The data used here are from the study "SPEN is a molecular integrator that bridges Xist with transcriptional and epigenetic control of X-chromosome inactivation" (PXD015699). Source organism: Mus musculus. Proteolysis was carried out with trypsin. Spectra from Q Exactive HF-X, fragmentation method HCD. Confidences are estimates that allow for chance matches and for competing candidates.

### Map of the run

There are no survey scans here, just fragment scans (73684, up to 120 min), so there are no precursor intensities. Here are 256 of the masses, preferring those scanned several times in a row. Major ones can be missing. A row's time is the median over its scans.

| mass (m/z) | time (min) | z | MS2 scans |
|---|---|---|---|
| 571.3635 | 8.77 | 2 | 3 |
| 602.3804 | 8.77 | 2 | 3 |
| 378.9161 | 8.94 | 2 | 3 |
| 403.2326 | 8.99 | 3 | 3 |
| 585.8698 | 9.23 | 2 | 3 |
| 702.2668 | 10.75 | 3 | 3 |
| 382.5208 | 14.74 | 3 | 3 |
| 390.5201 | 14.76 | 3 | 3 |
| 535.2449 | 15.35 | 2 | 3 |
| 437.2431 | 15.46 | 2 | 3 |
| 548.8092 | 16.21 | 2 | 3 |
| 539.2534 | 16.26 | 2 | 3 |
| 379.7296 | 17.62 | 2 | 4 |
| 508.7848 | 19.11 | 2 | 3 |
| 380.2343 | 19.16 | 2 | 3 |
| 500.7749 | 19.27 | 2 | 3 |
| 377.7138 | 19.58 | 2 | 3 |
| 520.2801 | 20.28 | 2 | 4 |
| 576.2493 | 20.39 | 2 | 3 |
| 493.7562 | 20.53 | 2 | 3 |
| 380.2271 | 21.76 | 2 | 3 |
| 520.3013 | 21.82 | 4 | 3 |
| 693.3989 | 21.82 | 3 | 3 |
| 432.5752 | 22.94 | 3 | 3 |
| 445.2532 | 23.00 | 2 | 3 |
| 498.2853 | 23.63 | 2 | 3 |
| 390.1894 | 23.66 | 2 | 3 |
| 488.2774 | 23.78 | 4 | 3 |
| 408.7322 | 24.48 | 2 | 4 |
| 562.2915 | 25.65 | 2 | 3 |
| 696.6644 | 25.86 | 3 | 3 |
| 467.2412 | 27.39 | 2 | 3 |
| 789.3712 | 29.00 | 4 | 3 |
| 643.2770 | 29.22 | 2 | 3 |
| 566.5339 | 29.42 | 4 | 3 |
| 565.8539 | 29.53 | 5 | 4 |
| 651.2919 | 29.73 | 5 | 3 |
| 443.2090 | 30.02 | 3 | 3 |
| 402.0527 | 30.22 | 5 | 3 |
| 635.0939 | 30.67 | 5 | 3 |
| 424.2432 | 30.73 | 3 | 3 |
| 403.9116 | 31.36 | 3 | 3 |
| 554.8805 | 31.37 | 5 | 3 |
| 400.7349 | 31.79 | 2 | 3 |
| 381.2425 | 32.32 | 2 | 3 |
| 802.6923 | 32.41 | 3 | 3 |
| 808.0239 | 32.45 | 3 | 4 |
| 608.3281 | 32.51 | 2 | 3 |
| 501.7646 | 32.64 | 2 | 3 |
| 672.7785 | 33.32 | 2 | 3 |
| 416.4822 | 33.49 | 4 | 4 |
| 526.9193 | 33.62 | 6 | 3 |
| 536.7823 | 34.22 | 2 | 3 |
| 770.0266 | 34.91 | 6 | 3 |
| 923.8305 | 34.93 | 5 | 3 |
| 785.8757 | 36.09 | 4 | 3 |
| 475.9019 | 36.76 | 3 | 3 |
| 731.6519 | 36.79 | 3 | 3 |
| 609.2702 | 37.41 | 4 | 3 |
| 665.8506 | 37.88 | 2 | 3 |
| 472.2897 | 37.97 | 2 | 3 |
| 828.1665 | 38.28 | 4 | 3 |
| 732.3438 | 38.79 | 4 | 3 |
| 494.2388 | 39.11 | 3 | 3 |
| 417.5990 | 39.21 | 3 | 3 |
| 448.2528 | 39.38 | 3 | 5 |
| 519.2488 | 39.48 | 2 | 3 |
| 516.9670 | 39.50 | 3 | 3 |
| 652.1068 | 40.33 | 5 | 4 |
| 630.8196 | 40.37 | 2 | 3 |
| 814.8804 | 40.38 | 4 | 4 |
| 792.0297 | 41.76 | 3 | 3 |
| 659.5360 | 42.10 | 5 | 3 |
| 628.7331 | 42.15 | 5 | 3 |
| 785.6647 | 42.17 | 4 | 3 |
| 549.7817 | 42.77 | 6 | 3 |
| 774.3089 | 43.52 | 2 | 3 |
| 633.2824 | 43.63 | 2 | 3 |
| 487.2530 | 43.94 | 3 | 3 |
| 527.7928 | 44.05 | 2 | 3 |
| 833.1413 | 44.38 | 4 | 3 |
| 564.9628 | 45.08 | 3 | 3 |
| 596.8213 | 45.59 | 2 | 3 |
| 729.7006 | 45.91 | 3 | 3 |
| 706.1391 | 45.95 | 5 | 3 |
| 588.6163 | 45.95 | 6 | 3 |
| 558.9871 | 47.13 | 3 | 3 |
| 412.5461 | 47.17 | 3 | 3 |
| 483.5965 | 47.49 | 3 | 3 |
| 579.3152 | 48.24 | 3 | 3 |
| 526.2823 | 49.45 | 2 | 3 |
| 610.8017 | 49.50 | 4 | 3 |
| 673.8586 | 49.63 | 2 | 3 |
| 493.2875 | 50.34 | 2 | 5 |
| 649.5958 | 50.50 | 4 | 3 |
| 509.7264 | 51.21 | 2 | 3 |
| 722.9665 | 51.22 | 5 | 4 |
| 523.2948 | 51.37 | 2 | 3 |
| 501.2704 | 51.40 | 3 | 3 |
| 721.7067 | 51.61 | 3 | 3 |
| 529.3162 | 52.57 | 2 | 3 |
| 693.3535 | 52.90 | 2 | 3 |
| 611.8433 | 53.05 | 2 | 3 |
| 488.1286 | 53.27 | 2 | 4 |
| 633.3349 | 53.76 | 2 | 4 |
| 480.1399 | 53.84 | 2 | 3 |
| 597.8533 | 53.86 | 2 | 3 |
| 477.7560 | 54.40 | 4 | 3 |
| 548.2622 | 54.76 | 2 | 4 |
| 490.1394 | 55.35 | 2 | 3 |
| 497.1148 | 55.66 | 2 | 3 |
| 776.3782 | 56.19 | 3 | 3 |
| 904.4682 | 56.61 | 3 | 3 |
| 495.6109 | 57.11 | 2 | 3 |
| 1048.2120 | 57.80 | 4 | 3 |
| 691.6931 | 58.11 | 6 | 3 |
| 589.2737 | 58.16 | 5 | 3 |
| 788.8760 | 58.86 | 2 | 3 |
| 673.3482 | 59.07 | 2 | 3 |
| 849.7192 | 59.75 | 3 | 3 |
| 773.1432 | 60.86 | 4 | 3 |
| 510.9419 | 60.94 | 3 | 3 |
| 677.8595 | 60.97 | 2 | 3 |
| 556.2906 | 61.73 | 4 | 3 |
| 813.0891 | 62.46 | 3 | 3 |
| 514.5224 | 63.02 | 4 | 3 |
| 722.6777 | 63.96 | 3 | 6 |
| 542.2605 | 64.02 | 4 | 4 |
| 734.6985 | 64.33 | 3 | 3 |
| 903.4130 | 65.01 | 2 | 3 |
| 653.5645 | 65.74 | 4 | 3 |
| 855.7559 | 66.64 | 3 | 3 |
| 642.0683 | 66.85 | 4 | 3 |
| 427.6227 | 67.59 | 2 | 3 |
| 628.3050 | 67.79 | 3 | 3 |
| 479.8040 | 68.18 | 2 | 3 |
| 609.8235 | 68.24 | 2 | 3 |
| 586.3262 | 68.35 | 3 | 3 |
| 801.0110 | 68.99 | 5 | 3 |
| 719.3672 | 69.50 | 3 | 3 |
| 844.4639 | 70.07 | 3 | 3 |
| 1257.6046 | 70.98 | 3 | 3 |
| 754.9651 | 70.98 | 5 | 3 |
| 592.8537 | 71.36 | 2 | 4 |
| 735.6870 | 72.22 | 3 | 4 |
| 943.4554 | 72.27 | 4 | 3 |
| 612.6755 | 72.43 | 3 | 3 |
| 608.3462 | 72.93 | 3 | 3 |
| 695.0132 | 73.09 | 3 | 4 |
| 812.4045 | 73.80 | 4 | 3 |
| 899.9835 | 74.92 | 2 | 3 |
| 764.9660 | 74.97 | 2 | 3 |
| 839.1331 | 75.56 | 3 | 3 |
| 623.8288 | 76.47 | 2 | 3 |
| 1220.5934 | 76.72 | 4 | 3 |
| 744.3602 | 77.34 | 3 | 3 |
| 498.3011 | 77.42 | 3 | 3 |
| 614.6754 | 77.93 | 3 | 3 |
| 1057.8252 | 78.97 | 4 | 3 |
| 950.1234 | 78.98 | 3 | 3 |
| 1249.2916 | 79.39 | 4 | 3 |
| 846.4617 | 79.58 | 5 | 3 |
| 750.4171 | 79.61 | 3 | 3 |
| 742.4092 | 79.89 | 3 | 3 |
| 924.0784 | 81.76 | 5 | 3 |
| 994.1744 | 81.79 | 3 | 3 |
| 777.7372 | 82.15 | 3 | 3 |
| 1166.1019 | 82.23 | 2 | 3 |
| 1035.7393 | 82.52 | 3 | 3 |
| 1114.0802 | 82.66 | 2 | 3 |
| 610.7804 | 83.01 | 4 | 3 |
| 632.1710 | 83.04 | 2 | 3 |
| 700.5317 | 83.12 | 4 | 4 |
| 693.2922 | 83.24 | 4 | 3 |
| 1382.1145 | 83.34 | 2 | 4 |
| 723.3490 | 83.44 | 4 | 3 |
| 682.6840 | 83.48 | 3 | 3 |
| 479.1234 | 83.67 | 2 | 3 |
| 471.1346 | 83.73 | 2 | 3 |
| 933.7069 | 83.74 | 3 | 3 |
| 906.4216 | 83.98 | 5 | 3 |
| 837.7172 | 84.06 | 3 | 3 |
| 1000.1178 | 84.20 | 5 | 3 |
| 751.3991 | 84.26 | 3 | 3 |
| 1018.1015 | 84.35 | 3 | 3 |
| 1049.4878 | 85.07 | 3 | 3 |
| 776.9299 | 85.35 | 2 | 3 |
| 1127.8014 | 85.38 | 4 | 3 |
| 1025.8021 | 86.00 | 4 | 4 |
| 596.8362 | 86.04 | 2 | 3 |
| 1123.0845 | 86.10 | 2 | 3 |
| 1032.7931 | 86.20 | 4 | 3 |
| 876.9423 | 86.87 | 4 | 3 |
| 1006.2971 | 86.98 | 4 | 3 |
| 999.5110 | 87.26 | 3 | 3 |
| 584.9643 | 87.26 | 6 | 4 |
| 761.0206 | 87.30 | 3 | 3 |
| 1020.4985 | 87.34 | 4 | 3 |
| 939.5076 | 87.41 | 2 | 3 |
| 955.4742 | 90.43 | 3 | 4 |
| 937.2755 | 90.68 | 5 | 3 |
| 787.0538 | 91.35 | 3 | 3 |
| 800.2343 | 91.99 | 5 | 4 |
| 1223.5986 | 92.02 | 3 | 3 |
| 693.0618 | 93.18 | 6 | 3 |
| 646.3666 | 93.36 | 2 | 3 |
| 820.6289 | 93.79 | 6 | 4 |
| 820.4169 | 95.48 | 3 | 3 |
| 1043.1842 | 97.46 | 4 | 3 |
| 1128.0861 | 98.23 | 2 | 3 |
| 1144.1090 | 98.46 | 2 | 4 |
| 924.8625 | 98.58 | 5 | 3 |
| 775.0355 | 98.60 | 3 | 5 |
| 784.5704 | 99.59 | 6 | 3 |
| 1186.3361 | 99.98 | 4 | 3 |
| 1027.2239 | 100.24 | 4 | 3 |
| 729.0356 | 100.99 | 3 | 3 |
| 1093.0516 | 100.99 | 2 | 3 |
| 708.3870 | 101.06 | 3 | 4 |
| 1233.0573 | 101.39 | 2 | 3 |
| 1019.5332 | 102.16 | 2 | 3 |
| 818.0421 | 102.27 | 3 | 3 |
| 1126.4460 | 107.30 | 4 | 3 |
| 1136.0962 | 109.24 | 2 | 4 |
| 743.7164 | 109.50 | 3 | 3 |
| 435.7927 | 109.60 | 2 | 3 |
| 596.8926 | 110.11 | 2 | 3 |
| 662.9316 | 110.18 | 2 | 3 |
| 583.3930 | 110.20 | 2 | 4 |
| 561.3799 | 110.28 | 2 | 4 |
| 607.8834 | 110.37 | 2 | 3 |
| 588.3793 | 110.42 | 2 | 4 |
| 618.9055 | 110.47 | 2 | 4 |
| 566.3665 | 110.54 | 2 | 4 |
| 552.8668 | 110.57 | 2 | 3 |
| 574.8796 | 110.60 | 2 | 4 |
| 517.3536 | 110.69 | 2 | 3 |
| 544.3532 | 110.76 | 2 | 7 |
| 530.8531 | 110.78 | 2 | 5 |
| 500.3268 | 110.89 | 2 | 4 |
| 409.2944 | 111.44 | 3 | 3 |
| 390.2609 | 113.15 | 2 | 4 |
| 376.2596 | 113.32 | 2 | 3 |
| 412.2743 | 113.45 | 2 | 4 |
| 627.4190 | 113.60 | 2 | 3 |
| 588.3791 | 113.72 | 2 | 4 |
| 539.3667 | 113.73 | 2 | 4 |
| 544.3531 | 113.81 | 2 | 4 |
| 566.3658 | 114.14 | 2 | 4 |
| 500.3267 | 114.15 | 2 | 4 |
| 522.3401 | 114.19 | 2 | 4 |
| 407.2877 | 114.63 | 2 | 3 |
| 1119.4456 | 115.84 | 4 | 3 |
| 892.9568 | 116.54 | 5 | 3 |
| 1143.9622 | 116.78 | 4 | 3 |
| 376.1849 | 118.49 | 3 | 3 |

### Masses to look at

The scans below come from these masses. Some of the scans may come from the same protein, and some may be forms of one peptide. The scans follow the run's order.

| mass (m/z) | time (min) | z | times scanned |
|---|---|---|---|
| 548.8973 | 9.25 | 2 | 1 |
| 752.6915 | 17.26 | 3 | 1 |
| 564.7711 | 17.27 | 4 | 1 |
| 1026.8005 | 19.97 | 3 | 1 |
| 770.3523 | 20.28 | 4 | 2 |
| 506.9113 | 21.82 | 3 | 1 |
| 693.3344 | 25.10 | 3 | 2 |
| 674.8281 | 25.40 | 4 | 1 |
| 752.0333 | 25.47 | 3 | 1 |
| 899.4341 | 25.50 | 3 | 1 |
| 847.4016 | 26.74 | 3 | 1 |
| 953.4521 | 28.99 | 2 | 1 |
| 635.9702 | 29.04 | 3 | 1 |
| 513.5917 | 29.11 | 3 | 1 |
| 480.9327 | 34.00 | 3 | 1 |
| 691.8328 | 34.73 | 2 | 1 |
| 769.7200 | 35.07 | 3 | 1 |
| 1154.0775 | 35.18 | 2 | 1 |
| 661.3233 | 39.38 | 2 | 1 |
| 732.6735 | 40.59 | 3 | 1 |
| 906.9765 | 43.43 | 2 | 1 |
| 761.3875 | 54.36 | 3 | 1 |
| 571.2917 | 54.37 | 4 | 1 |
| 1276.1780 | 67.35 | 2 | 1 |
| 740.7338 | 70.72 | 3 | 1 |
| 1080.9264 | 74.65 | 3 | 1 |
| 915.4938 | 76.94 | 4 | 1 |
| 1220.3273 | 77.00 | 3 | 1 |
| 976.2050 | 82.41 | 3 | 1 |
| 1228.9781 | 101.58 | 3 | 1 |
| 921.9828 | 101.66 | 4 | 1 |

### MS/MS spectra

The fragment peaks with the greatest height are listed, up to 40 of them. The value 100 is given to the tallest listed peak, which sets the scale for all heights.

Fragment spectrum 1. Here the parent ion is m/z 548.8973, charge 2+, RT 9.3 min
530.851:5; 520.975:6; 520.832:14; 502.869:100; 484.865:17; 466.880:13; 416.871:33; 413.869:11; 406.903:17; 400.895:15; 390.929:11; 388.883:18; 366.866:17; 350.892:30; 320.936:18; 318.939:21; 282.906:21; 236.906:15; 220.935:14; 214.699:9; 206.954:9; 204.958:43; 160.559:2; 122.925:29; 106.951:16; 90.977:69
Ions assigned: none made
Best match: no reliable match

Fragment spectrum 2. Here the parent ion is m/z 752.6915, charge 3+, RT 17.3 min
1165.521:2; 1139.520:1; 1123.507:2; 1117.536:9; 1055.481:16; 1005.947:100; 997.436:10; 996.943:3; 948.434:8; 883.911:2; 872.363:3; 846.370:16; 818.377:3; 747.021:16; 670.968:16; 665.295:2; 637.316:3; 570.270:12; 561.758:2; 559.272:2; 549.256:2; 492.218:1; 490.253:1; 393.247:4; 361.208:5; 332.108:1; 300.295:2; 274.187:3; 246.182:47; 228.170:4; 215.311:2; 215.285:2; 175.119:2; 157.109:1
Ions assigned: y2+ +VK (246.182), y3+ +D (361.208), y4+ +E (490.253), y11+ (1117.536), y11++ (559.272), b8+ (846.370), b9++ +H (492.218), b10+ +R (1139.520), b10++ (570.270), b17++ (883.911), b18++ +E (948.434), b19++ +D (1005.947), b20++ +V (1055.481), y2-H2O+ (228.170), b10-NH3++ (561.758), b19-H2O++ (996.943), b19-NH3++ (997.436), a8+ (818.377), parent-NH3+++ (747.021), int(SED) (332.108)
Best match: RGSQNSSEHRPPASSTSEDVK
Reliability: strong
Protein: Zinc finger protein 609 (Znf609, Q8BZ47)

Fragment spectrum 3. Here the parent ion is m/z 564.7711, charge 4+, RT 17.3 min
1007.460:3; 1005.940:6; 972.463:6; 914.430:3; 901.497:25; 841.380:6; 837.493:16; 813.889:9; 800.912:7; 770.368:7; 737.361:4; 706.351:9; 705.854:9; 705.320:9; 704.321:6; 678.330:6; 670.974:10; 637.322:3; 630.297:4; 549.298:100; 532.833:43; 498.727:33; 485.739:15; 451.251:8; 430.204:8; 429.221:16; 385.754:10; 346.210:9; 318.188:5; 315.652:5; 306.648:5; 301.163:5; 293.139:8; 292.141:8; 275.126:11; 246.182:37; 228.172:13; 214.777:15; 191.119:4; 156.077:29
Ions assigned: y2+ +VK (246.182), y6+ (678.330), y12++ (637.322), y13++ +H (705.854), y14++ +E (770.368), y15++ +S (813.889), y17++ +NS (914.430), b3+ +RGS (301.163), b4+ +Q (429.221), b6+ +NS (630.297), b6++ (315.652), b19++ (1005.940), b19+++ (670.974), y2-H2O+ (228.172), b6-H2O++ (306.648), b14-H2O++ (737.361), y13++ M+1 (706.351)
Best match: RGSQNSSEHRPPASSTSEDVK
Reliability: strong
Protein: Zinc finger protein 609 (Znf609, Q8BZ47)

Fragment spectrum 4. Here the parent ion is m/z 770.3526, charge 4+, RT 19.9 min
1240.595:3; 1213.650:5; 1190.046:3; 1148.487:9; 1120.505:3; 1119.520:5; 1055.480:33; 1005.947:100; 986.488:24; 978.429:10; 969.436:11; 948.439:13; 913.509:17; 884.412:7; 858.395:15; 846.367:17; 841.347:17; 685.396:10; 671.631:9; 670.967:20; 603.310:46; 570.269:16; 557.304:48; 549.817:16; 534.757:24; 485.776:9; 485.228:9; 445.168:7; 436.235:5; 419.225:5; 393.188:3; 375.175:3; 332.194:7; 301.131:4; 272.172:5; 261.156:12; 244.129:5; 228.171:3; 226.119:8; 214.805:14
Compared with scan 2, this peptide measures about 822.33 Da heavier. Shared peaks include that scan's b8+, b10++, b18++, b19++ and b20++.
Ions assigned: y2+ +NK (261.156), y3+ +A (332.194), y4+ +S (419.225), y6+ +PS (603.310), y8+ +AS(+79.97) (841.347), y9+ +K (969.436), y9++ (485.228), y10++ +V (534.757), b8+ (846.367), b10++ +HR (570.269), b18++ (948.439), b19++ +D (1005.947), b19+++ (670.967), b20++ +V (1055.480), b21++ +K (1119.520), y2-NH3+ (244.129), y9-H3PO4++ (436.235), int(VK) (228.171)
Best match: RGSQNSSEHRPPASSTSEDVKAS(+79.97)PSSANK
Reliability: strong
Protein: Zinc finger protein 609 (Znf609, Q8BZ47)

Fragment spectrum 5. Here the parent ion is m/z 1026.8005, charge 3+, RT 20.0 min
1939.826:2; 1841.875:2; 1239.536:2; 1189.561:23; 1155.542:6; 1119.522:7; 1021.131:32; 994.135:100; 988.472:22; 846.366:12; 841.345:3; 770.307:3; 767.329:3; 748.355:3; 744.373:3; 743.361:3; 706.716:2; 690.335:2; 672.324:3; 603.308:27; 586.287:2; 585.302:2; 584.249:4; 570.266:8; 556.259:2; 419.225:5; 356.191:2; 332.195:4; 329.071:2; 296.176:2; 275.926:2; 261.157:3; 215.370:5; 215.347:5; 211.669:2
The same neutral mass as scan 4, in a different charge state and at about the same time. Shared peaks include scan 4's b8+, b10++, b21++, y2+, y3+, y4+, y6+ and y8+.
Ions assigned: y2+ +NK (261.157), y3+ +A (332.195), y4+ +S (419.225), y6+ +PS (603.308), y7+ +S(+79.97) (770.307), y8+ +A (841.345), y19+ (1939.826), b8+ (846.366), b10++ +HR (570.266), b21++ (1119.522), y6-H2O+ (585.302), y6-NH3+ (586.287), y7-H3PO4+ (672.324), y8-H3PO4+ (743.361), y19-H3PO4+ (1841.875), b23-H3PO4++ (1189.561), parent-H3PO4+++ (994.135), parent-NH3+++ (1021.131)
Best match: RGSQNSSEHRPPASSTSEDVKAS(+79.97)PSSANK
Reliability: strong
Protein: Zinc finger protein 609 (Znf609, Q8BZ47)

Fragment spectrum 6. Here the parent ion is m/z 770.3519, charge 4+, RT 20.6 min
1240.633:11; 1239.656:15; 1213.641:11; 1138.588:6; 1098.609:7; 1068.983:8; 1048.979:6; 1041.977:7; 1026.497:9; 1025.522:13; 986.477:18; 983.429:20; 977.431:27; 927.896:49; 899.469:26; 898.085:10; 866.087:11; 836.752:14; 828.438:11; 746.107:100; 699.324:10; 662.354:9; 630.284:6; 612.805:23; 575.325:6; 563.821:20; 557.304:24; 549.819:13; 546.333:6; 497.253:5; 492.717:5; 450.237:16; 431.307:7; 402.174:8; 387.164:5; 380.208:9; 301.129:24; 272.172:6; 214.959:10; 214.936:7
Ions assigned: y5+ (575.325), y6+ +S (662.354), y7++ +P (380.208), y11++ (612.805), y20+++ (699.324), y25+++ (898.085), b4+ (387.164), b9+ (983.429), b18++ (927.896), b19++ +V (977.431), y8-H3PO4+ (828.438), y9-H3PO4+ (899.469), y9-H3PO4++ (450.237), y11-H3PO4++ (563.821)
Best match: GSQNSSEHRPPASSTSEDVKAS(+79.97)PSSANKR
Reliability: strong
Protein: Zinc finger protein 609 (Znf609, Q8BZ47)

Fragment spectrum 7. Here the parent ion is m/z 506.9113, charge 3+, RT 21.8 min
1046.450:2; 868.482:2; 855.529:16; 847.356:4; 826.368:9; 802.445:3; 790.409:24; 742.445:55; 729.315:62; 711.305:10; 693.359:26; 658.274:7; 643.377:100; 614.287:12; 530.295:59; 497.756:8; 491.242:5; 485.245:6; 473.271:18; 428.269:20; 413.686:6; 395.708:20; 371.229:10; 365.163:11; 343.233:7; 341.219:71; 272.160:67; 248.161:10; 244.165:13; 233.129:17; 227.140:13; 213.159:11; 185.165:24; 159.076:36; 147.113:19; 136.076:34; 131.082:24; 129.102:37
Ions assigned: y1+ +K (147.113), y2+ +T (248.161), y4+ +PQ (473.271), y5+ +G (530.295), y6+ +Y (693.359), y7+ +P (790.409), y7++ (395.708), b4+ (485.245), b5+ +E (614.287), b6+ +D (729.315), b6++ (365.163), b7+ +P (826.368), b7++ (413.686), b9+ +YG (1046.450), y1-H2O+ (129.102), b6-H2O+ (711.305), imm(Y) (136.076)
Best match: AERQEDPYGPQTK
Reliability: very strong
Protein: NF-kappa-B-repressing factor (Nkrf, Q8BY02)
Probable second peptide in the scan: SALVSSKPPK (2+, m/z 507.30): b2+ (159.076), y2+ (244.165), b3+ (272.160), y3+ (341.219), b4+ (371.229), y6+ (643.377), y7+ (742.445), y8+ (855.529)

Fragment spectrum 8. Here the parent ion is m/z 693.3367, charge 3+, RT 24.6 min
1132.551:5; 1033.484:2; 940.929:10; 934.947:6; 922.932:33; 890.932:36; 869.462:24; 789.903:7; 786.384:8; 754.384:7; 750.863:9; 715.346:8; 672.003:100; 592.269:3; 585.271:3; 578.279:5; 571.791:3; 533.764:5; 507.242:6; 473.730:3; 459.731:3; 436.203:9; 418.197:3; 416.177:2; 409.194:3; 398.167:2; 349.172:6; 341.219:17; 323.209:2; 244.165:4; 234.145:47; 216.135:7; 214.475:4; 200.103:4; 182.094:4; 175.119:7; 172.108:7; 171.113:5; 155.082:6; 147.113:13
Ions assigned: y1+ +K (147.113), y2+ +S (234.145), y3+ +D (349.172), y4+ +S (436.203), y5+ +A (507.242), y6+ +A (578.279), y12+ (1132.551), b8++ (473.730), b10++ +PV (571.791), b13++ +SEA (715.346), b14++ +A (750.863), b15++ +A (786.384), b18++ +ASD (922.932), y2-H2O+ (216.135), y4-H2O+ (418.197), parent-CH4SO+++ (672.003)
Best match: RM(+15.99)RPSSNTPVSEAAAASDSK
Reliability: strong
Protein: Zinc finger protein 609 (Znf609, Q8BZ47)

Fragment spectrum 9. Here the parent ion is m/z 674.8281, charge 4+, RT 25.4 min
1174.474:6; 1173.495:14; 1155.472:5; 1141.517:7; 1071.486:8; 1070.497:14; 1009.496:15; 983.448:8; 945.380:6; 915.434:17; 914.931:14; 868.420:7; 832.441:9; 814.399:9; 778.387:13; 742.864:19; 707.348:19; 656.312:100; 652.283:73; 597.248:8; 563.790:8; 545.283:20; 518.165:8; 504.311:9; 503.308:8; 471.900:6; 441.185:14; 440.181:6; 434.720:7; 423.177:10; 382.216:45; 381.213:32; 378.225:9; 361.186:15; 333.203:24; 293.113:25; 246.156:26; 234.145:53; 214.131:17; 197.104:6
Ions assigned: y2+ +SK (234.145), y9+ (868.420), y9++ (434.720), y10+ +D (983.448), y11+ +S (1070.497), y12+ +A (1141.517), b10++ (563.790), b13++ +SEA (707.348), b13+++ (471.900), b14++ +A (742.864), b15++ +A (778.387), b18++ +ASD (914.931), b9-H2O+ (1009.496), b18++ M+1 (915.434)
Best match: RMRPSSNTPVSEAAAASDSKGTSSSSK
Reliability: strong
Protein: Zinc finger protein 609 (Znf609, Q8BZ47)

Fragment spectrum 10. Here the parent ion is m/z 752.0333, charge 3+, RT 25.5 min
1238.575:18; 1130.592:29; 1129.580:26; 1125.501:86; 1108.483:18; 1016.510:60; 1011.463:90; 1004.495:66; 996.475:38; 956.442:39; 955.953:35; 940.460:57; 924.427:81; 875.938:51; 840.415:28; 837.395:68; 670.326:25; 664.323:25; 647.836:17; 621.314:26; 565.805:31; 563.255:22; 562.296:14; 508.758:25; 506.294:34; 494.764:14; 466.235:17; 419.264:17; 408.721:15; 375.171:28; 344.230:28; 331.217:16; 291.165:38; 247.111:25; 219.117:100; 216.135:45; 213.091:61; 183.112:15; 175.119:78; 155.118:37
Ions assigned: y3+ +GSK (291.165), y4+ +K (419.264), y5+ +S (506.294), y6+ +D (621.314), y8+ +SE (837.395), y9+ +S (924.427), y10+ +S (1011.463), y11+ +N (1125.501), y11++ (563.255), y12+ +L (1238.575), b2+ +KS (216.135), b3+ +K (344.230), b9+ (1016.510), b9++ (508.758), y11-NH3+ (1108.483)
Best match: KSKPLSDMELNSSSEDSKGSK
Reliability: very strong
Protein: Zinc finger protein 609 (Znf609, Q8BZ47)

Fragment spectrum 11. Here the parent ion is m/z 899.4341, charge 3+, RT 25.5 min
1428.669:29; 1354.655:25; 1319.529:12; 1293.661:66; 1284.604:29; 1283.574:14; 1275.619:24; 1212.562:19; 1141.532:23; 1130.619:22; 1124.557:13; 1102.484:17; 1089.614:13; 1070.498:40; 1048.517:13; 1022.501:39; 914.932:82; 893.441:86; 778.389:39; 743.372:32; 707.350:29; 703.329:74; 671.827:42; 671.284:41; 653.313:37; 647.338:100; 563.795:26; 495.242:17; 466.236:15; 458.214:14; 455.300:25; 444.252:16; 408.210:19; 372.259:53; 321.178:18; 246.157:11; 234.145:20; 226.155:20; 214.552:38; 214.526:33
Same neutral mass as scan 9, in a different charge state and at about the same time. The peaks in common include that scan's b10++, b13++, b15++, b18++, y2+, y11+ and y12+.
Ions assigned: y2+ +SK (234.145), y3+ +S (321.178), y4+ +S (408.210), y5+ +S (495.242), y7+ +GT (653.313), y11+ (1070.498), y12+ +A (1141.532), y15+ +AAA (1354.655), b3+ +RMR (444.252), b10++ (563.795), b12++ +SE (671.827), b13++ +A (707.350), b15++ +AA (778.389), b18++ +ASD (914.932), b20++ +SK (1022.501), parent-H2O+++ (893.441)
Best match: RMRPSSNTPVSEAAAASDSKGTSSSSK
Reliability: very strong
Protein: Zinc finger protein 609 (Znf609, Q8BZ47)

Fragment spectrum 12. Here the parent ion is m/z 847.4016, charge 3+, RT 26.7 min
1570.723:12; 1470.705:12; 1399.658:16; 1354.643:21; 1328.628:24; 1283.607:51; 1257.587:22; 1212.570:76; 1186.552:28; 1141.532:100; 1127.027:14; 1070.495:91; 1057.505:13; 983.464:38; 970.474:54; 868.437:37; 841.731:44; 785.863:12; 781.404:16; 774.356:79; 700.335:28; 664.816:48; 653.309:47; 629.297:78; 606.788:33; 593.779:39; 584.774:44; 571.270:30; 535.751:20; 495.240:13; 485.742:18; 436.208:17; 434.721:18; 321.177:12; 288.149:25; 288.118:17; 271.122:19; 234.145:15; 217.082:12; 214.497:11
Compared with scan 11, the neutral mass is about 156.10 Da lighter. The peaks in common include that scan's y2+, y3+, y5+, y7+, y11+, y12+ and y15+. Moved by the same mass, divided by the ion's charge: that scan's b3+ to 288.149 (b2+ here), b10++ to 485.742 (b9++ here), b12++ to 593.779 (b11++ here), b13++ to 629.297 (b12++ here), b15++ to 700.335 (b14++ here).
Ions assigned: y2+ +SK (234.145), y3+ +S (321.177), y5+ +SS (495.240), y7+ +GT (653.309), y8+ +K (781.404), y9+ +S (868.437), y9++ (434.721), y10+ +D (983.464), y11+ +S (1070.495), y11++ (535.751), y12+ +A (1141.532), y12++ (571.270), y13+ +A (1212.570), y13++ (606.788), y14+ +A (1283.607), y15+ +A (1354.643), y17+ +SE (1570.723), y17++ (785.863), y24++ (1127.027), b2+ +MR (288.149), b7+ (774.356), b8++ +P (436.208), b9+ +V (970.474), b9++ (485.742), b10+ +S (1057.505), b11+ +E (1186.552), b11++ (593.779), b12+ +A (1257.587), b12++ (629.297), b13+ +A (1328.628), b13++ (664.816), b14+ +A (1399.658), b14++ (700.335), b15+ +A (1470.705), b2-NH3+ (271.122), b11-H2O++ (584.774), parent-NH3+++ (841.731), int(SE) (217.082), int(SEA) (288.118)
Best match: MRPSSNTPVSEAAAASDSKGTSSSSK
Reliability: very strong
Protein: Zinc finger protein 609 (Znf609, Q8BZ47)

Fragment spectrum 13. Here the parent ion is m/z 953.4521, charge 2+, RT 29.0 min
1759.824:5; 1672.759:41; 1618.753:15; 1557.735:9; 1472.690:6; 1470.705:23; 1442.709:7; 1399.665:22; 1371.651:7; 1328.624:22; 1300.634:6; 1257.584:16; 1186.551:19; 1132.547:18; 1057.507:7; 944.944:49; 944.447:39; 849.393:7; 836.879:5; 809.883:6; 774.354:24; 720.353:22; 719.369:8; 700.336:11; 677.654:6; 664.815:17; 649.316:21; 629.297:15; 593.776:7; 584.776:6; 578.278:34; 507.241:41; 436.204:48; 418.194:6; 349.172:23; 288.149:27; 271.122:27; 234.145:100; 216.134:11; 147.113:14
Relative to scan 12, the neutral mass is about 634.29 Da lighter. The peaks in common include scan 12's b12+, b12++, b13+, b13++, b14+, b14++, b15+ and y2+. Moved by the same mass: scan 12's y8+ to 147.113 (y1+ here), y10+ to 349.172 (y3+ here), y11+ to 436.204 (y4+ here), y12+ to 507.241 (y5+ here), y13+ to 578.278 (y6+ here).
Ions assigned: y1+ +K (147.113), y2+ +S (234.145), y3+ +D (349.172), y4+ +S (436.204), y5+ +A (507.241), y6+ +A (578.278), y7+ +A (649.316), y8+ +A (720.353), y9+ +E (849.393), y12+ +PVS (1132.547), y17+ (1618.753), y17++ (809.883), b2+ +MR (288.149), b7+ (774.354), b10+ +PVS (1057.507), b11+ +E (1186.551), b11++ (593.776), b12+ +A (1257.584), b12++ (629.297), b13+ +A (1328.624), b13++ (664.815), b14+ +A (1399.665), b14++ (700.336), b15+ +A (1470.705), b16+ +S (1557.735), b17+ +D (1672.759), b17++ (836.879), y2-H2O+ (216.134), y4-H2O+ (418.194), b2-NH3+ (271.122), b11-H2O++ (584.776), a13+ (1300.634), a15+ (1442.709), parent-H2O++ (944.447), parent-NH3++ (944.944)
Best match: MRPSSNTPVSEAAAASDSK
Reliability: very strong
Protein: Zinc finger protein 609 (Znf609, Q8BZ47)

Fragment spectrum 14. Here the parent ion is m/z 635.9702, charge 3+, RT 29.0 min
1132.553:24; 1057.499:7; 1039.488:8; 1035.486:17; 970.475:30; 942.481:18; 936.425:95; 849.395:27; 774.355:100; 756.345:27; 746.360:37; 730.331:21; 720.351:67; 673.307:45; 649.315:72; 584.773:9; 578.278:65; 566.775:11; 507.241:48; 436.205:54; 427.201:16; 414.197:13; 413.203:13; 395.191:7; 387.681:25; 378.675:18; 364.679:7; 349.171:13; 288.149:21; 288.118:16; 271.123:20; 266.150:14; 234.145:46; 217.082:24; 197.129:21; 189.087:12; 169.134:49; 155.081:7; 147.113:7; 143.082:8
Same neutral mass as scan 13, at another charge and at about the same time. The peaks in common include that scan's y3+, y4+, y5+, y6+, y7+, y8+, y9+ and y12+.
Ions assigned: y1+ +K (147.113), y2+ +S (234.145), y3+ +D (349.171), y4+ +S (436.205), y5+ +A (507.241), y6+ +A (578.278), y7+ +A (649.315), y8+ +A (720.351), y9+ +E (849.395), y10+ +S (936.425), y11+ +V (1035.486), y12+ +P (1132.553), y12++ (566.775), b2+ +MR (288.149), b6+ (673.307), b7+ +T (774.355), b7++ (387.681), b9+ +PV (970.475), b10+ +S (1057.499), b2-NH3+ (271.123), b7-H2O+ (756.345), b7-H2O++ (378.675), b8-H2O++ (427.201), b10-H2O+ (1039.488), b11-H2O++ (584.773), a7+ (746.360), a9+ (942.481), int(AA) (143.082), int(PV-CO) (169.134), int(SE-CO) (189.087), int(PV) (197.129), int(SE) (217.082), int(SEA) (288.118), int(PVSE) (413.203)
Best match: MRPSSNTPVSEAAAASDSK
Reliability: very strong
Protein: Zinc finger protein 609 (Znf609, Q8BZ47)

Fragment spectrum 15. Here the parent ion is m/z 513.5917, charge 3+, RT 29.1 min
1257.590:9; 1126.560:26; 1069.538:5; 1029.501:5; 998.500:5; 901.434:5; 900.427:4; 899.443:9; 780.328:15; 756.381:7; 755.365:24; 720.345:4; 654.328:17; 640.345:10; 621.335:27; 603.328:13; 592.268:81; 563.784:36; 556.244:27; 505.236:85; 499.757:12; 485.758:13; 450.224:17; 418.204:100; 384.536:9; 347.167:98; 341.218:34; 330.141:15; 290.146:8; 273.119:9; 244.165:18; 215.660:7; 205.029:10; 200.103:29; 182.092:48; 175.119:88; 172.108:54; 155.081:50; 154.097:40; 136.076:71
Ions assigned: y2+ +PK (244.165), y3+ +P (341.218), y6+ +GQN (640.345), y7+ +D (755.365), b5+ (621.335), b7+ +YD (899.443), b7++ (450.224), y8-H2O+ (900.427), b5-H2O+ (603.328), imm(Y) (136.076), y8-H2O+ M+1 (901.434)
Best match: RYLSTYDGQNPPK
Reliability: strong
Protein: NF-kappa-B-repressing factor (Nkrf, Q8BY02)

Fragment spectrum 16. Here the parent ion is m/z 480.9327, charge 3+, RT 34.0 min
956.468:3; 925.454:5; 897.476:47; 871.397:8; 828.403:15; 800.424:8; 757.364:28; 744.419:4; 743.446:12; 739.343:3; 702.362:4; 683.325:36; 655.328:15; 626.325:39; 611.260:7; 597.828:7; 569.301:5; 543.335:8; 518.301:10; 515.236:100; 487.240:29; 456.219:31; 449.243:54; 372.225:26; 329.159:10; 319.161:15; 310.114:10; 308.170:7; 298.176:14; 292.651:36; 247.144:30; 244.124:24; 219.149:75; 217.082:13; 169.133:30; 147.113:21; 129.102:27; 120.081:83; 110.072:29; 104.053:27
Ions assigned: y1+ +K (147.113), y8+ (800.424), y9+ +P (897.476), y9++ (449.243), y12++ +TPV (597.828), b2+ +FV (247.144), y1-H2O+ (129.102), a2+ (219.149), int(VTP) (298.176), imm(F) (120.081)
Best match: FVTPVPGPQGKEGK
Reliability: strong
Protein: Zinc finger protein 609 (Znf609, Q8BZ47)
Probable second peptide in the scan: RDGWPAMGIHGDK (3+, m/z 480.57): y3+ (319.161), b3+ (329.159), y4+ (456.219), b4+ (515.236), y5+ (569.301), y6+ (626.325), b6+ (683.325), y7+ (757.364), y8+ (828.403), y9+ (925.454)

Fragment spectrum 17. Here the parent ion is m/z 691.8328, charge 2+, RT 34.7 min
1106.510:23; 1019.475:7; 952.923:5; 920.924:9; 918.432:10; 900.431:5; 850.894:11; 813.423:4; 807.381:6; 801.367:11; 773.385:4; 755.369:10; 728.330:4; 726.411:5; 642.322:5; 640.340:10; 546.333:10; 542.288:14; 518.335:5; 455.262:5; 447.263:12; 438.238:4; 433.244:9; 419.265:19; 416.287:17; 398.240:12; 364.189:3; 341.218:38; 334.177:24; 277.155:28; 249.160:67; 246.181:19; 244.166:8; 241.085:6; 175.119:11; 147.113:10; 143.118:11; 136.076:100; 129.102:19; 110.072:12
Relative to scan 15, this peptide measures about 156.10 Da lighter. Shared peaks include scan 15's y2+, y3+, y6+ and y7+.
Ions assigned: y1+ +K (147.113), y2+ +P (244.166), y3+ +P (341.218), y4+ +N (455.262), y6+ +GQ (640.340), y7+ +D (755.369), y8+ +Y (918.432), y9+ +T (1019.475), y10+ +S (1106.510), b2+ +YL (277.155), b3+ +S (364.189), y1-H2O+ (129.102), y4-NH3+ (438.238), a2+ (249.160), imm(Y) (136.076)
Best match: YLSTYDGQNPPK
Reliability: very strong
Protein: NF-kappa-B-repressing factor (Nkrf, Q8BY02)
Probable second peptide in the scan: NQRPSSMVSETSTAGTTSTLEAKPGPK (4+, m/z 691.35): y4+ (398.240), y7+ (726.411), b7+ (801.367), b8+ (900.431)

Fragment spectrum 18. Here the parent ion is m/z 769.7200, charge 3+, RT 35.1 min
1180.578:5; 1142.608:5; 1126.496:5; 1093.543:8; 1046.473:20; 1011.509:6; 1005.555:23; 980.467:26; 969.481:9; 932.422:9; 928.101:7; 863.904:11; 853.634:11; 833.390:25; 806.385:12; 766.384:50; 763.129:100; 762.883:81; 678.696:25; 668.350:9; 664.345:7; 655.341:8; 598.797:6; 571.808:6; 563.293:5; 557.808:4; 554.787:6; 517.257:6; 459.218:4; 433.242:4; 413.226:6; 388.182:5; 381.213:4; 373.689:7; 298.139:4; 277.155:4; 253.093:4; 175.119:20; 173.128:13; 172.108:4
Ions assigned: y5+ (433.242), y8++ +PSE (373.689), y9+ +S (833.390), y10+ +F (980.467), y11+ +L (1093.543), y12+ +S (1180.578), b4+ (388.182), b5+ +A (459.218), b10+ (969.481), b14++ (664.345), b13-H2O++ (598.797), b14-H2O++ (655.341)
Best match: SGKDASKPTPGTSLFSPSEGAASK
Reliability: strong
Protein: Zinc finger protein 609 (Znf609, Q8BZ47)

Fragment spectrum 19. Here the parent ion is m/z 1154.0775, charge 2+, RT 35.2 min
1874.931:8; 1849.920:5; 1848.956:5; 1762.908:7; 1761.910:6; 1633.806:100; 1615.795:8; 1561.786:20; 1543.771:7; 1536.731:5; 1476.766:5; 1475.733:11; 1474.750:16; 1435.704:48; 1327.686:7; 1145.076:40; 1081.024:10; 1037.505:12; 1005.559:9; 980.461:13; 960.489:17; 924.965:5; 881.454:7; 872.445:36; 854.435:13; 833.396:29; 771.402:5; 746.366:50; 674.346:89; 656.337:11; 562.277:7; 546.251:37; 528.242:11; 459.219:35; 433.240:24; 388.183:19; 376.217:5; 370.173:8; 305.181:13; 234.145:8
The same neutral mass as scan 18, at another charge and at about the same time. The peaks in common include that scan's b4+, b5+, y5+, y9+ and y10+.
Ions assigned: y2+ +SK (234.145), y3+ +A (305.181), y4+ +A (376.217), y5+ +G (433.240), y6+ +E (562.277), y8+ +PS (746.366), y9+ +S (833.396), y10+ +F (980.461), y15+ (1435.704), y17+ +PT (1633.806), y18+ +K (1761.910), y18++ (881.454), y19++ +S (924.965), y20++ +A (960.489), b4+ (388.183), b5+ +A (459.219), b6+ +S (546.251), b7+ +K (674.346), b8+ +P (771.402), b9+ +T (872.445), b14+ (1327.686), b15+ +F (1474.750), b16+ +S (1561.786), b22++ (1037.505), b23++ +S (1081.024), y17-H2O+ (1615.795), b4-H2O+ (370.173), b6-H2O+ (528.242), b7-H2O+ (656.337), b9-H2O+ (854.435), b16-H2O+ (1543.771), parent-H2O++ (1145.076), y18+ M+1 (1762.908)
Best match: SGKDASKPTPGTSLFSPSEGAASK
Reliability: very strong
Protein: Zinc finger protein 609 (Znf609, Q8BZ47)

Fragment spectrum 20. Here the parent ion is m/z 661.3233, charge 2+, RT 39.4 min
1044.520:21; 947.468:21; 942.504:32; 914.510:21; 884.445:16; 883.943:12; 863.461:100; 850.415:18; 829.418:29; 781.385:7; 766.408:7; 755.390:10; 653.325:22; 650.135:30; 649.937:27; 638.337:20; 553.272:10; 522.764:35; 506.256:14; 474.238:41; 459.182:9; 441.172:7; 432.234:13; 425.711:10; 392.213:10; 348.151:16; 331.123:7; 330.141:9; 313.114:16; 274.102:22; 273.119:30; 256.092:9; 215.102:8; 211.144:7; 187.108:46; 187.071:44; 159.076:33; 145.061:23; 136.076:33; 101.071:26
Ions assigned: y4+ (392.213), y5+ +N (506.256), y6+ +F (653.325), y7+ +I (766.408), y8+ +P (863.461), y8++ (432.234), b2+ +DA (187.071), b3+ +S (274.102), b4+ +G (331.123), b5+ +Q (459.182), b3-H2O+ (256.092), b4-H2O+ (313.114), b5-H2O+ (441.172), a2+ (159.076), int(SGQ) (273.119), imm(Q) (101.071)
Best match: DASGQPIFNSSAK
Reliability: very strong
Protein: NF-kappa-B-repressing factor (Nkrf, Q8BY02)

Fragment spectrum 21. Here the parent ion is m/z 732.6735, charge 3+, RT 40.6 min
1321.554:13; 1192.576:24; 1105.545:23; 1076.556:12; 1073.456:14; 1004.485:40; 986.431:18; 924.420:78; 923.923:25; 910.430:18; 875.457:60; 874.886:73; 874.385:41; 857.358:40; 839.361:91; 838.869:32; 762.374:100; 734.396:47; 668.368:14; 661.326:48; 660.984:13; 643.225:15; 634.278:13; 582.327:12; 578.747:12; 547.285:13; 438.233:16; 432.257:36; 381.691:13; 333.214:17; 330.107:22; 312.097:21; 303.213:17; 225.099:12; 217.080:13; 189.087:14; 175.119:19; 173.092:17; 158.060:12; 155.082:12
Ions assigned: y2+ +RK (303.213), y3+ +E (432.257), y4+ +D (547.285), y5+ +N (661.326), y6+ +T (762.374), y6++ (381.691), y7+ +L (875.457), y7++ (438.233), y9+ +TE (1105.545), y10+ +S (1192.576), b2+ +SE (217.080), b6+ (643.225), b8+ +LT (857.358), b12+ (1321.554), b8-H2O+ (839.361), b9-H2O+ (986.431), b10-H2O+ (1073.456), a2+ (189.087), int(SH) (225.099)
Best match: SESHSDLTFSTELTNDERK
Reliability: very strong
Protein: NF-kappa-B-repressing factor (Nkrf, Q8BY02)

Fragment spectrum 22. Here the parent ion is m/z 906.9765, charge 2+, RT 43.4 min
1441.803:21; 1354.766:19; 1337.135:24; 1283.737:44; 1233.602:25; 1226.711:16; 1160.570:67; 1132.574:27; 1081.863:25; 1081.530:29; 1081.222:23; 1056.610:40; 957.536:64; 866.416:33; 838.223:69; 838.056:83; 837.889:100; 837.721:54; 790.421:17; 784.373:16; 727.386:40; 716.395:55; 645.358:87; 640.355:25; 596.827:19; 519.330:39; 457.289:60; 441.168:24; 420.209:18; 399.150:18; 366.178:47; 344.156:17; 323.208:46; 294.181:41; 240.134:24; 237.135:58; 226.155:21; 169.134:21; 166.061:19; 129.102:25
Ions assigned: y4+ (420.209), y6+ +PK (645.358), y7+ +A (716.395), y10+ +AAV (957.536), y11+ +V (1056.610), y13+ +GL (1226.711), y14+ +G (1283.737), y15+ +A (1354.766), y16+ +S (1441.803), y1-H2O+ (129.102)
Best match: AGDGASAGGLVAAVAPKGSEK
Reliability: strong
Protein: Zinc finger protein 609 (Znf609, Q8BZ47)

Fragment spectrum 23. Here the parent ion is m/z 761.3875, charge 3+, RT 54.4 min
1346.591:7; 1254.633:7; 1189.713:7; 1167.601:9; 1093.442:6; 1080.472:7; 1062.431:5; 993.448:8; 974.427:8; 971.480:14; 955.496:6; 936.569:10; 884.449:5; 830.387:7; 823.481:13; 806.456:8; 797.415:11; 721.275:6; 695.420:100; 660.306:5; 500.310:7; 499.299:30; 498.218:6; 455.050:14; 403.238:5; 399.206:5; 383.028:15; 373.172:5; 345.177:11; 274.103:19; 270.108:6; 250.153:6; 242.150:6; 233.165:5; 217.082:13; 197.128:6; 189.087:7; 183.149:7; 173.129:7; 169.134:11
Ions assigned: y5+ (499.299), y5++ (250.153), y7+ +PV (695.420), y8+ +Q (823.481), y9+ +L (936.569), y12+ +PGV (1189.713), y19++ (955.496), b2+ +SE (217.082), b3+ +G (274.103), b4+ +V (373.172), b11+ (1093.442), b14+ +PGV (1346.591), y8-NH3+ (806.456), a2+ (189.087), a4+ (345.177), int(PV-CO) (169.134), int(PV) (197.128), int(LQ) (242.150), int(DPG) (270.108)
Best match: SEGVGTCSEKDPGVLQPVPLGGR
Reliability: strong
Protein: Zinc finger protein 609 (Znf609, Q8BZ47)

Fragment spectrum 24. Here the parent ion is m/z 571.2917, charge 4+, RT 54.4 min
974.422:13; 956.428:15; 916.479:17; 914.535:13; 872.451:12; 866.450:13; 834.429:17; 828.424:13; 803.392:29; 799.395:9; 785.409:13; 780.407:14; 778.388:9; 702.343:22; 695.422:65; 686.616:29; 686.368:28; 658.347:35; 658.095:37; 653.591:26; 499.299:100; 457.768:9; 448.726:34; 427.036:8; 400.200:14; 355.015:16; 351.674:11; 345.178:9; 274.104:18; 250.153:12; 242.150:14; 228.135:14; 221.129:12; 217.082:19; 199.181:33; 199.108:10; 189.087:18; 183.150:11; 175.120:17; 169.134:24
Same neutral mass as scan 23, at another charge and at about the same time. Shared peaks include that scan's b2+, b3+, y5+, y5++ and y7+.
Ions assigned: y1+ +R (175.120), y5+ (499.299), y5++ (250.153), y7+ +PV (695.422), b2+ +SE (217.082), b3+ +G (274.104), a2+ (189.087), int(LGG) (228.135), int(SEK) (345.178)
Best match: SEGVGTCSEKDPGVLQPVPLGGR
Reliability: weak
Protein: Zinc finger protein 609 (Znf609, Q8BZ47), if the peptide is right

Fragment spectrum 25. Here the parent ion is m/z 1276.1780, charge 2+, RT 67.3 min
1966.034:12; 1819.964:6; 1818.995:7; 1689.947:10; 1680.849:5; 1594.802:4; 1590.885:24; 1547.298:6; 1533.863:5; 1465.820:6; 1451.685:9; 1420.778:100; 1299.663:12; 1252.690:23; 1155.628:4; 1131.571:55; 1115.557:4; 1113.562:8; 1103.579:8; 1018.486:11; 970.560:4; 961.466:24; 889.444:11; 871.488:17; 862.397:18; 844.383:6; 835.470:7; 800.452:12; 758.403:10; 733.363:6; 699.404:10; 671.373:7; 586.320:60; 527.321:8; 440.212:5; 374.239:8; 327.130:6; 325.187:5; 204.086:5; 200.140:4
Ions assigned: y3+ +NIK (374.239), y5+ +PD (586.320), y6+ +L (699.404), y7+ +T (800.452), y8+ +A (871.488), y9+ +V (970.560), y11+ +NA (1155.628), y12+ +P (1252.690), y14+ +PA (1420.778), y15+ +I (1533.863), y16+ +G (1590.885), y17+ +V (1689.947), y18+ +E (1818.995), b8+ (862.397), b9+ +V (961.466), b10+ +G (1018.486), b11+ +I (1131.571), b13+ +PA (1299.663), b17+ (1680.849), b20+ +ATL (1966.034), b8-H2O+ (844.383), b11-H2O+ (1113.562), a11+ (1103.579), int(PDN) (327.130), int(LPDN) (440.212)
Best match: LEMSGSKEVGIPAPNAVATLPDNIK
Reliability: very strong
Protein: Zinc finger protein 609 (Znf609, Q8BZ47)

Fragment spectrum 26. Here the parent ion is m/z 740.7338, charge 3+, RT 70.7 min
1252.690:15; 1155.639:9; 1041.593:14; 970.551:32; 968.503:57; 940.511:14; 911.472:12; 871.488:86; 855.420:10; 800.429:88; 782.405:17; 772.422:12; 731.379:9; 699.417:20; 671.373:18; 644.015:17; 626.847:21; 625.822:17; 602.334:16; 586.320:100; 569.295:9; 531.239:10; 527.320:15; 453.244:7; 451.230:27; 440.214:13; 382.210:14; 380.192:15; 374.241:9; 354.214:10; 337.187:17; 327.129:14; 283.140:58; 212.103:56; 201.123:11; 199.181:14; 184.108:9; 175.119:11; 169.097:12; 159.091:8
Against scan 25, the neutral mass is about 331.16 Da lighter. Shared peaks include that scan's y3+, y5+, y8+, y9+, y11+ and y12+. Shifted by that mass: that scan's b8+ to 531.239 (b5+ here), b13+ to 968.503 (b10+ here).
Ions assigned: y3+ +NIK (374.241), y5+ +PD (586.320), y8+ +ATL (871.488), y9+ +V (970.551), y10+ +A (1041.593), y11+ +N (1155.639), y12+ +P (1252.690), y12++ (626.847), b5+ (531.239), b10+ (968.503), b13++ +PNA (625.822), y5-NH3+ (569.295), b8-H2O+ (782.405), a10+ (940.511), int(PA) (169.097), int(PN-CO) (184.108), int(PN) (212.103), int(APN) (283.140), int(PDN) (327.129), int(PAPN) (380.192), int(PNAV) (382.210), int(LPDN) (440.214), int(PAPNA) (451.230), int(PNAVA) (453.244)
Best match: (+42.01)-SGSKEVGIPAPNAVATLPDNIK
Reliability: strong
Protein: Zinc finger protein 609 (Znf609, Q8BZ47)

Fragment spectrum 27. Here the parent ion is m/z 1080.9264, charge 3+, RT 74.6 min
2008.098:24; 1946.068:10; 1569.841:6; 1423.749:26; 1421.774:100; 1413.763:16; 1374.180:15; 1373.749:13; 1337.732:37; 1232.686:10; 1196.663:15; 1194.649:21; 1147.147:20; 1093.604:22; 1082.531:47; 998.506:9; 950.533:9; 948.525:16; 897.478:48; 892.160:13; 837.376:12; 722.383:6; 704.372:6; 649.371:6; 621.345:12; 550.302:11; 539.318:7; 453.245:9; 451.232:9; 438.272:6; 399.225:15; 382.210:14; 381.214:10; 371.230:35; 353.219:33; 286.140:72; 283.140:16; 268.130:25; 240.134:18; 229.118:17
Ions assigned: y9+ (897.478), y11+ +PV (1093.604), y12+ +T (1194.649), y19+ (2008.098), y22++ +ATL (1147.147), y23++ +V (1196.663), y26++ +PNA (1337.732), y28++ +PA (1421.774), b2+ +EV (229.118), b3+ +G (286.140), b4+ +I (399.225), b10+ (948.525), y14-NH3+ (1423.749), b3-H2O+ (268.130), b4-H2O+ (381.214), a4+ (371.230), int(APN) (283.140), int(PNAV) (382.210), int(PAPNA) (451.232), int(PNAVA) (453.245), int(PAPNAV) (550.302)
Best match: EVGIPAPNAVATLPDNIKFVTPVPGPQGKEGK
Reliability: strong
Protein: Zinc finger protein 609 (Znf609, Q8BZ47)

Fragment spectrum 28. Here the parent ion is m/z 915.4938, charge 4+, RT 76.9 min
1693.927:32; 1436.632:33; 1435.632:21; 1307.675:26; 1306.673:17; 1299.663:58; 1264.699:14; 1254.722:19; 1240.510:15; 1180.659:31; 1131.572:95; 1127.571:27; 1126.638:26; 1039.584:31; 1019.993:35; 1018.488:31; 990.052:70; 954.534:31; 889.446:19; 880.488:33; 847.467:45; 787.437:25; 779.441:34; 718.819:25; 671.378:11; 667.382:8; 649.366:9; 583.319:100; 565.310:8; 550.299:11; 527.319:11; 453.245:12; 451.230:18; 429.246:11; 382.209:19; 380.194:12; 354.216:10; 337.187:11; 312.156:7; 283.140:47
Relative to scan 25, the neutral mass is about 1107.60 Da heavier. The peaks in common include scan 25's b10+, b11+ and b13+. Moved by the same mass: that scan's y5+ to 1693.927 (y16+ here).
Ions assigned: y4+ (429.246), y6+ +PG (583.319), y8+ +PV (779.441), y9+ +T (880.488), y12+ +KFV (1254.722), y16+ (1693.927), y16++ (847.467), y16+++ (565.310), y18++ +TL (954.534), y19++ +A (990.052), y20++ +V (1039.584), y23++ +PNA (1180.659), y23+++ (787.437), y25++ +PA (1264.699), b10+ (1018.488), b11+ +I (1131.572), b13+ +PA (1299.663), int(APN) (283.140), int(PAPN) (380.194), int(PNAV) (382.209), int(PAPNA) (451.230), int(PNAVA) (453.245), int(PAPNAV) (550.299)
Best match: LEMSGSKEVGIPAPNAVATLPDNIKFVTPVPGPQGK
Reliability: strong
Protein: Zinc finger protein 609 (Znf609, Q8BZ47)

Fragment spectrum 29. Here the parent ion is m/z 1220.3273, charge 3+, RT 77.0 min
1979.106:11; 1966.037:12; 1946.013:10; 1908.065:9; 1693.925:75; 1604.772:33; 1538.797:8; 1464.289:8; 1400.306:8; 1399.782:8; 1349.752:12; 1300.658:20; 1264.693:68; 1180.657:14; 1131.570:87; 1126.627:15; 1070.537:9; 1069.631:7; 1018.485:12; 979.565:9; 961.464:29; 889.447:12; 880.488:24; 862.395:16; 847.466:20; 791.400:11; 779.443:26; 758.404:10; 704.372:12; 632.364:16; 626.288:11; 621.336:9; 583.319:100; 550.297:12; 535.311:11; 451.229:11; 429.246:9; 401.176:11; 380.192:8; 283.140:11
Same neutral mass as scan 28, in a different charge state and at about the same time. Shared peaks include that scan's y4+, y6+, y8+, y9+, y16+, y16++, y23++ and y25++.
Ions assigned: y4+ (429.246), y6+ +PG (583.319), y8+ +PV (779.443), y9+ +T (880.488), y10+ +V (979.565), y11+ +F (1126.627), y16+ (1693.925), y16++ (847.466), y18+ +TL (1908.065), y19+ +A (1979.106), y23++ (1180.657), y25++ +PA (1264.693), y27++ +GI (1349.752), b8+ (862.395), b9+ +V (961.464), b10+ +G (1018.485), b11+ +I (1131.570), b16++ (791.400), b20+ (1966.037), int(APN) (283.140), int(PAPN) (380.192), int(PAPNA) (451.229), int(PAPNAV) (550.297)
Best match: LEMSGSKEVGIPAPNAVATLPDNIKFVTPVPGPQGK
Reliability: strong
Protein: Zinc finger protein 609 (Znf609, Q8BZ47)

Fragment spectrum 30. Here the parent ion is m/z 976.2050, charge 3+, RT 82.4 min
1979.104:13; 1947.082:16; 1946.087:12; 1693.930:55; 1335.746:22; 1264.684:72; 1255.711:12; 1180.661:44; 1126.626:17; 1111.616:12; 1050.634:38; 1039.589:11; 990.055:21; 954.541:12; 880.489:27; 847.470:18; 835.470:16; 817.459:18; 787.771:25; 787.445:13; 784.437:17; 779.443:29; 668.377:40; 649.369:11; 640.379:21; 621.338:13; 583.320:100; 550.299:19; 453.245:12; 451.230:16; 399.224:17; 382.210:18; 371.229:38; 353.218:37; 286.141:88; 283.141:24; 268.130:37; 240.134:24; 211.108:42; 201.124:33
Relative to scan 27, this peptide measures about 314.16 Da lighter. Recurring here: that scan's b3+ and b4+. Shifted by that mass, divided by the ion's charge: that scan's y9+ to 583.320 (y6+ here), y11+ to 779.443 (y8+ here), y12+ to 880.489 (y9+ here), y19+ to 1693.930 (y16+ here), y22++ to 990.055 (y19++ here).
Ions assigned: y6+ (583.320), y8+ +PV (779.443), y9+ +T (880.489), y11+ +FV (1126.626), y16+ (1693.930), y16++ (847.470), y18++ +TL (954.541), y19+ +A (1979.104), y19++ (990.055), y20++ +V (1039.589), y23++ +PNA (1180.661), b3+ +EVG (286.141), b4+ +I (399.224), b2-H2O+ (211.108), b3-H2O+ (268.130), a2+ (201.124), a4+ (371.229), int(APN) (283.141), int(PNAV) (382.210), int(PAPNA) (451.230), int(PNAVA) (453.245), int(PAPNAV) (550.299)
Best match: EVGIPAPNAVATLPDNIKFVTPVPGPQGK
Reliability: strong
Protein: Zinc finger protein 609 (Znf609, Q8BZ47)

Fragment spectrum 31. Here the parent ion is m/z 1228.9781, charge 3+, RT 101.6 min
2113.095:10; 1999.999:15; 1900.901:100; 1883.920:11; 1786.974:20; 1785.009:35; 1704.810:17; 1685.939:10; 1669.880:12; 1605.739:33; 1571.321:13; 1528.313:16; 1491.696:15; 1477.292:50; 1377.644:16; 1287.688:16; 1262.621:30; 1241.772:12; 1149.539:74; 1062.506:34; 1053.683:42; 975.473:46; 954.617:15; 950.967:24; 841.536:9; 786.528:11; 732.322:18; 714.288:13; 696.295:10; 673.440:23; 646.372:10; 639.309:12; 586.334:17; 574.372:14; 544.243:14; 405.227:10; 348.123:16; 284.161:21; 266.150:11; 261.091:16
Ions assigned: y3+ +MVR (405.227), y5+ +QI (646.372), y8+ +PCE (975.473), y9+ +S (1062.506), y10+ +S (1149.539), y11+ +I (1262.621), y12+ +D (1377.644), y13+ +N (1491.696), y14+ +N (1605.739), y15+ +V (1704.810), y17+ +PV (1900.901), y17++ (950.967), y18+ +V (1999.999), y19+ +L (2113.095), y27++ (1477.292), b2+ +ME (261.091), b3+ +S (348.123), b5+ +PV (544.243), b7+ +ST (732.322), b16+ (1685.939), b17+ +V (1785.009), y17-NH3+ (1883.920), int(SPV-H2O) (266.150), int(SPV) (284.161), int(PLHLL) (574.372), int(PVVNND) (639.309), int(PLHLLV) (673.440)
Best match: MESPVSTPAVLPLHLLVPVVNNDISSPCEQIMVR
Reliability: very strong
Protein: Zinc finger protein 609 (Znf609, Q8BZ47)

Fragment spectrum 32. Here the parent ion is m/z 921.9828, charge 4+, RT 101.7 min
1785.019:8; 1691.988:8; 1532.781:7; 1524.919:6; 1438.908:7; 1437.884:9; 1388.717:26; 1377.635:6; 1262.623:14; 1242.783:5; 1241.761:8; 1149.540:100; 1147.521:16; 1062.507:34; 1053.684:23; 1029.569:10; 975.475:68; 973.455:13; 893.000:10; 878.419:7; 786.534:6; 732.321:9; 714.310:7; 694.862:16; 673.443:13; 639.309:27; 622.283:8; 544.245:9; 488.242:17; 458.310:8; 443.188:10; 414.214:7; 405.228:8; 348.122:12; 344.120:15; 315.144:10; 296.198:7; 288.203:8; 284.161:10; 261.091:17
Same neutral mass as scan 31, in a different charge state and at about the same time. Recurring here: scan 31's b3+, b5+, b7+, y3+, y8+, y9+, y10+ and y11+.
Ions assigned: y3+ +MVR (405.228), y7+ (878.419), y8+ +P (975.475), y8++ (488.242), y9+ +S (1062.507), y10+ +S (1149.540), y11+ +I (1262.623), b2+ +ME (261.091), b3+ +S (348.122), b5+ +PV (544.245), b7+ +ST (732.321), b17++ (893.000), b7-H2O+ (714.310), int(SPV) (284.161), int(VPV) (296.198), int(NND) (344.120), int(VNND) (443.188), int(PVVNND) (639.309), int(PLHLLV) (673.443)
Best match: MESPVSTPAVLPLHLLVPVVNNDISSPCEQIMVR
Reliability: strong
Protein: Zinc finger protein 609 (Znf609, Q8BZ47)

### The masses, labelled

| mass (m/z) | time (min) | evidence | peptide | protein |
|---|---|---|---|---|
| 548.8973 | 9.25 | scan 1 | no label | - |
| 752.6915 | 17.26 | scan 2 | RGSQNSSEHRPPASSTSEDVK | Znf609 |
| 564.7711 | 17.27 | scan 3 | RGSQNSSEHRPPASSTSEDVK | Znf609 |
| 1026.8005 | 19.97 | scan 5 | RGSQNSSEHRPPASSTSEDVKAS(+79.97)PSSANK | Znf609 |
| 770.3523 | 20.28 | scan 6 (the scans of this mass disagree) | GSQNSSEHRPPASSTSEDVKAS(+79.97)PSSANKR | Znf609 |
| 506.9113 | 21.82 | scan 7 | AERQEDPYGPQTK | Nkrf |
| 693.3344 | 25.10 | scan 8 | RM(+15.99)RPSSNTPVSEAAAASDSK | Znf609 |
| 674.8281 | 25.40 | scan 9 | RMRPSSNTPVSEAAAASDSKGTSSSSK | Znf609 |
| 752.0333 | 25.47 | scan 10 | KSKPLSDMELNSSSEDSKGSK | Znf609 |
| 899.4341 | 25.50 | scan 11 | RMRPSSNTPVSEAAAASDSKGTSSSSK | Znf609 |
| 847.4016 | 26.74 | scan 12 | MRPSSNTPVSEAAAASDSKGTSSSSK | Znf609 |
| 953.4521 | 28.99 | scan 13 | MRPSSNTPVSEAAAASDSK | Znf609 |
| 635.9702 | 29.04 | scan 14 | MRPSSNTPVSEAAAASDSK | Znf609 |
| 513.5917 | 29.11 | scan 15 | RYLSTYDGQNPPK | Nkrf |
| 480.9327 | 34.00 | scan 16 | FVTPVPGPQGKEGK | Znf609 |
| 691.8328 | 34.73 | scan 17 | YLSTYDGQNPPK | Nkrf |
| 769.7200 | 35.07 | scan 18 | SGKDASKPTPGTSLFSPSEGAASK | Znf609 |
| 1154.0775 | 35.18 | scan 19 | SGKDASKPTPGTSLFSPSEGAASK | Znf609 |
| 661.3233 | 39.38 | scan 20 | DASGQPIFNSSAK | Nkrf |
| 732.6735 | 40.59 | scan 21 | SESHSDLTFSTELTNDERK | Nkrf |
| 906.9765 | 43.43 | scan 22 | AGDGASAGGLVAAVAPKGSEK | Znf609 |
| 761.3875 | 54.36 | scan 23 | SEGVGTCSEKDPGVLQPVPLGGR | Znf609 |
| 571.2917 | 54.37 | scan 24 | SEGVGTCSEKDPGVLQPVPLGGR (uncertain) | Znf609, if the peptide is right |
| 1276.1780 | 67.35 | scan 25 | LEMSGSKEVGIPAPNAVATLPDNIK | Znf609 |
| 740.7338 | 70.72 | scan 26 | (+42.01)-SGSKEVGIPAPNAVATLPDNIK | Znf609 |
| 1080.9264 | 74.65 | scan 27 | EVGIPAPNAVATLPDNIKFVTPVPGPQGKEGK | Znf609 |
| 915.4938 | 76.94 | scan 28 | LEMSGSKEVGIPAPNAVATLPDNIKFVTPVPGPQGK | Znf609 |
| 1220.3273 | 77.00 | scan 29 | LEMSGSKEVGIPAPNAVATLPDNIKFVTPVPGPQGK | Znf609 |
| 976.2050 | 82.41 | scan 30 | EVGIPAPNAVATLPDNIKFVTPVPGPQGK | Znf609 |
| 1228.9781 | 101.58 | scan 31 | MESPVSTPAVLPLHLLVPVVNNDISSPCEQIMVR | Znf609 |
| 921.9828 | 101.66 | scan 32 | MESPVSTPAVLPLHLLVPVVNNDISSPCEQIMVR | Znf609 |

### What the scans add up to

- Scans 2, 3, 4, 5, 6, 8, 9, 10, 11, 12, 13, 14, 16, 18, 19, 22, 23, 25, 26, 27, 28, 29, 30, 31 and 32: 18 peptides of Zinc finger protein 609 (Znf609, Q8BZ47). These scans cover residues 49-87, 95-118, 125-145, 172-194, 250-283, 374-400 and 411-461 of its 1413 residues. Scan 24 may belong here too.
- Scans 7, 15, 17, 20 and 21: 5 peptides of NF-kappa-B-repressing factor (Nkrf, Q8BY02). These scans cover residues 32-44, 69-81, 323-335 and 616-634 of its 690 residues.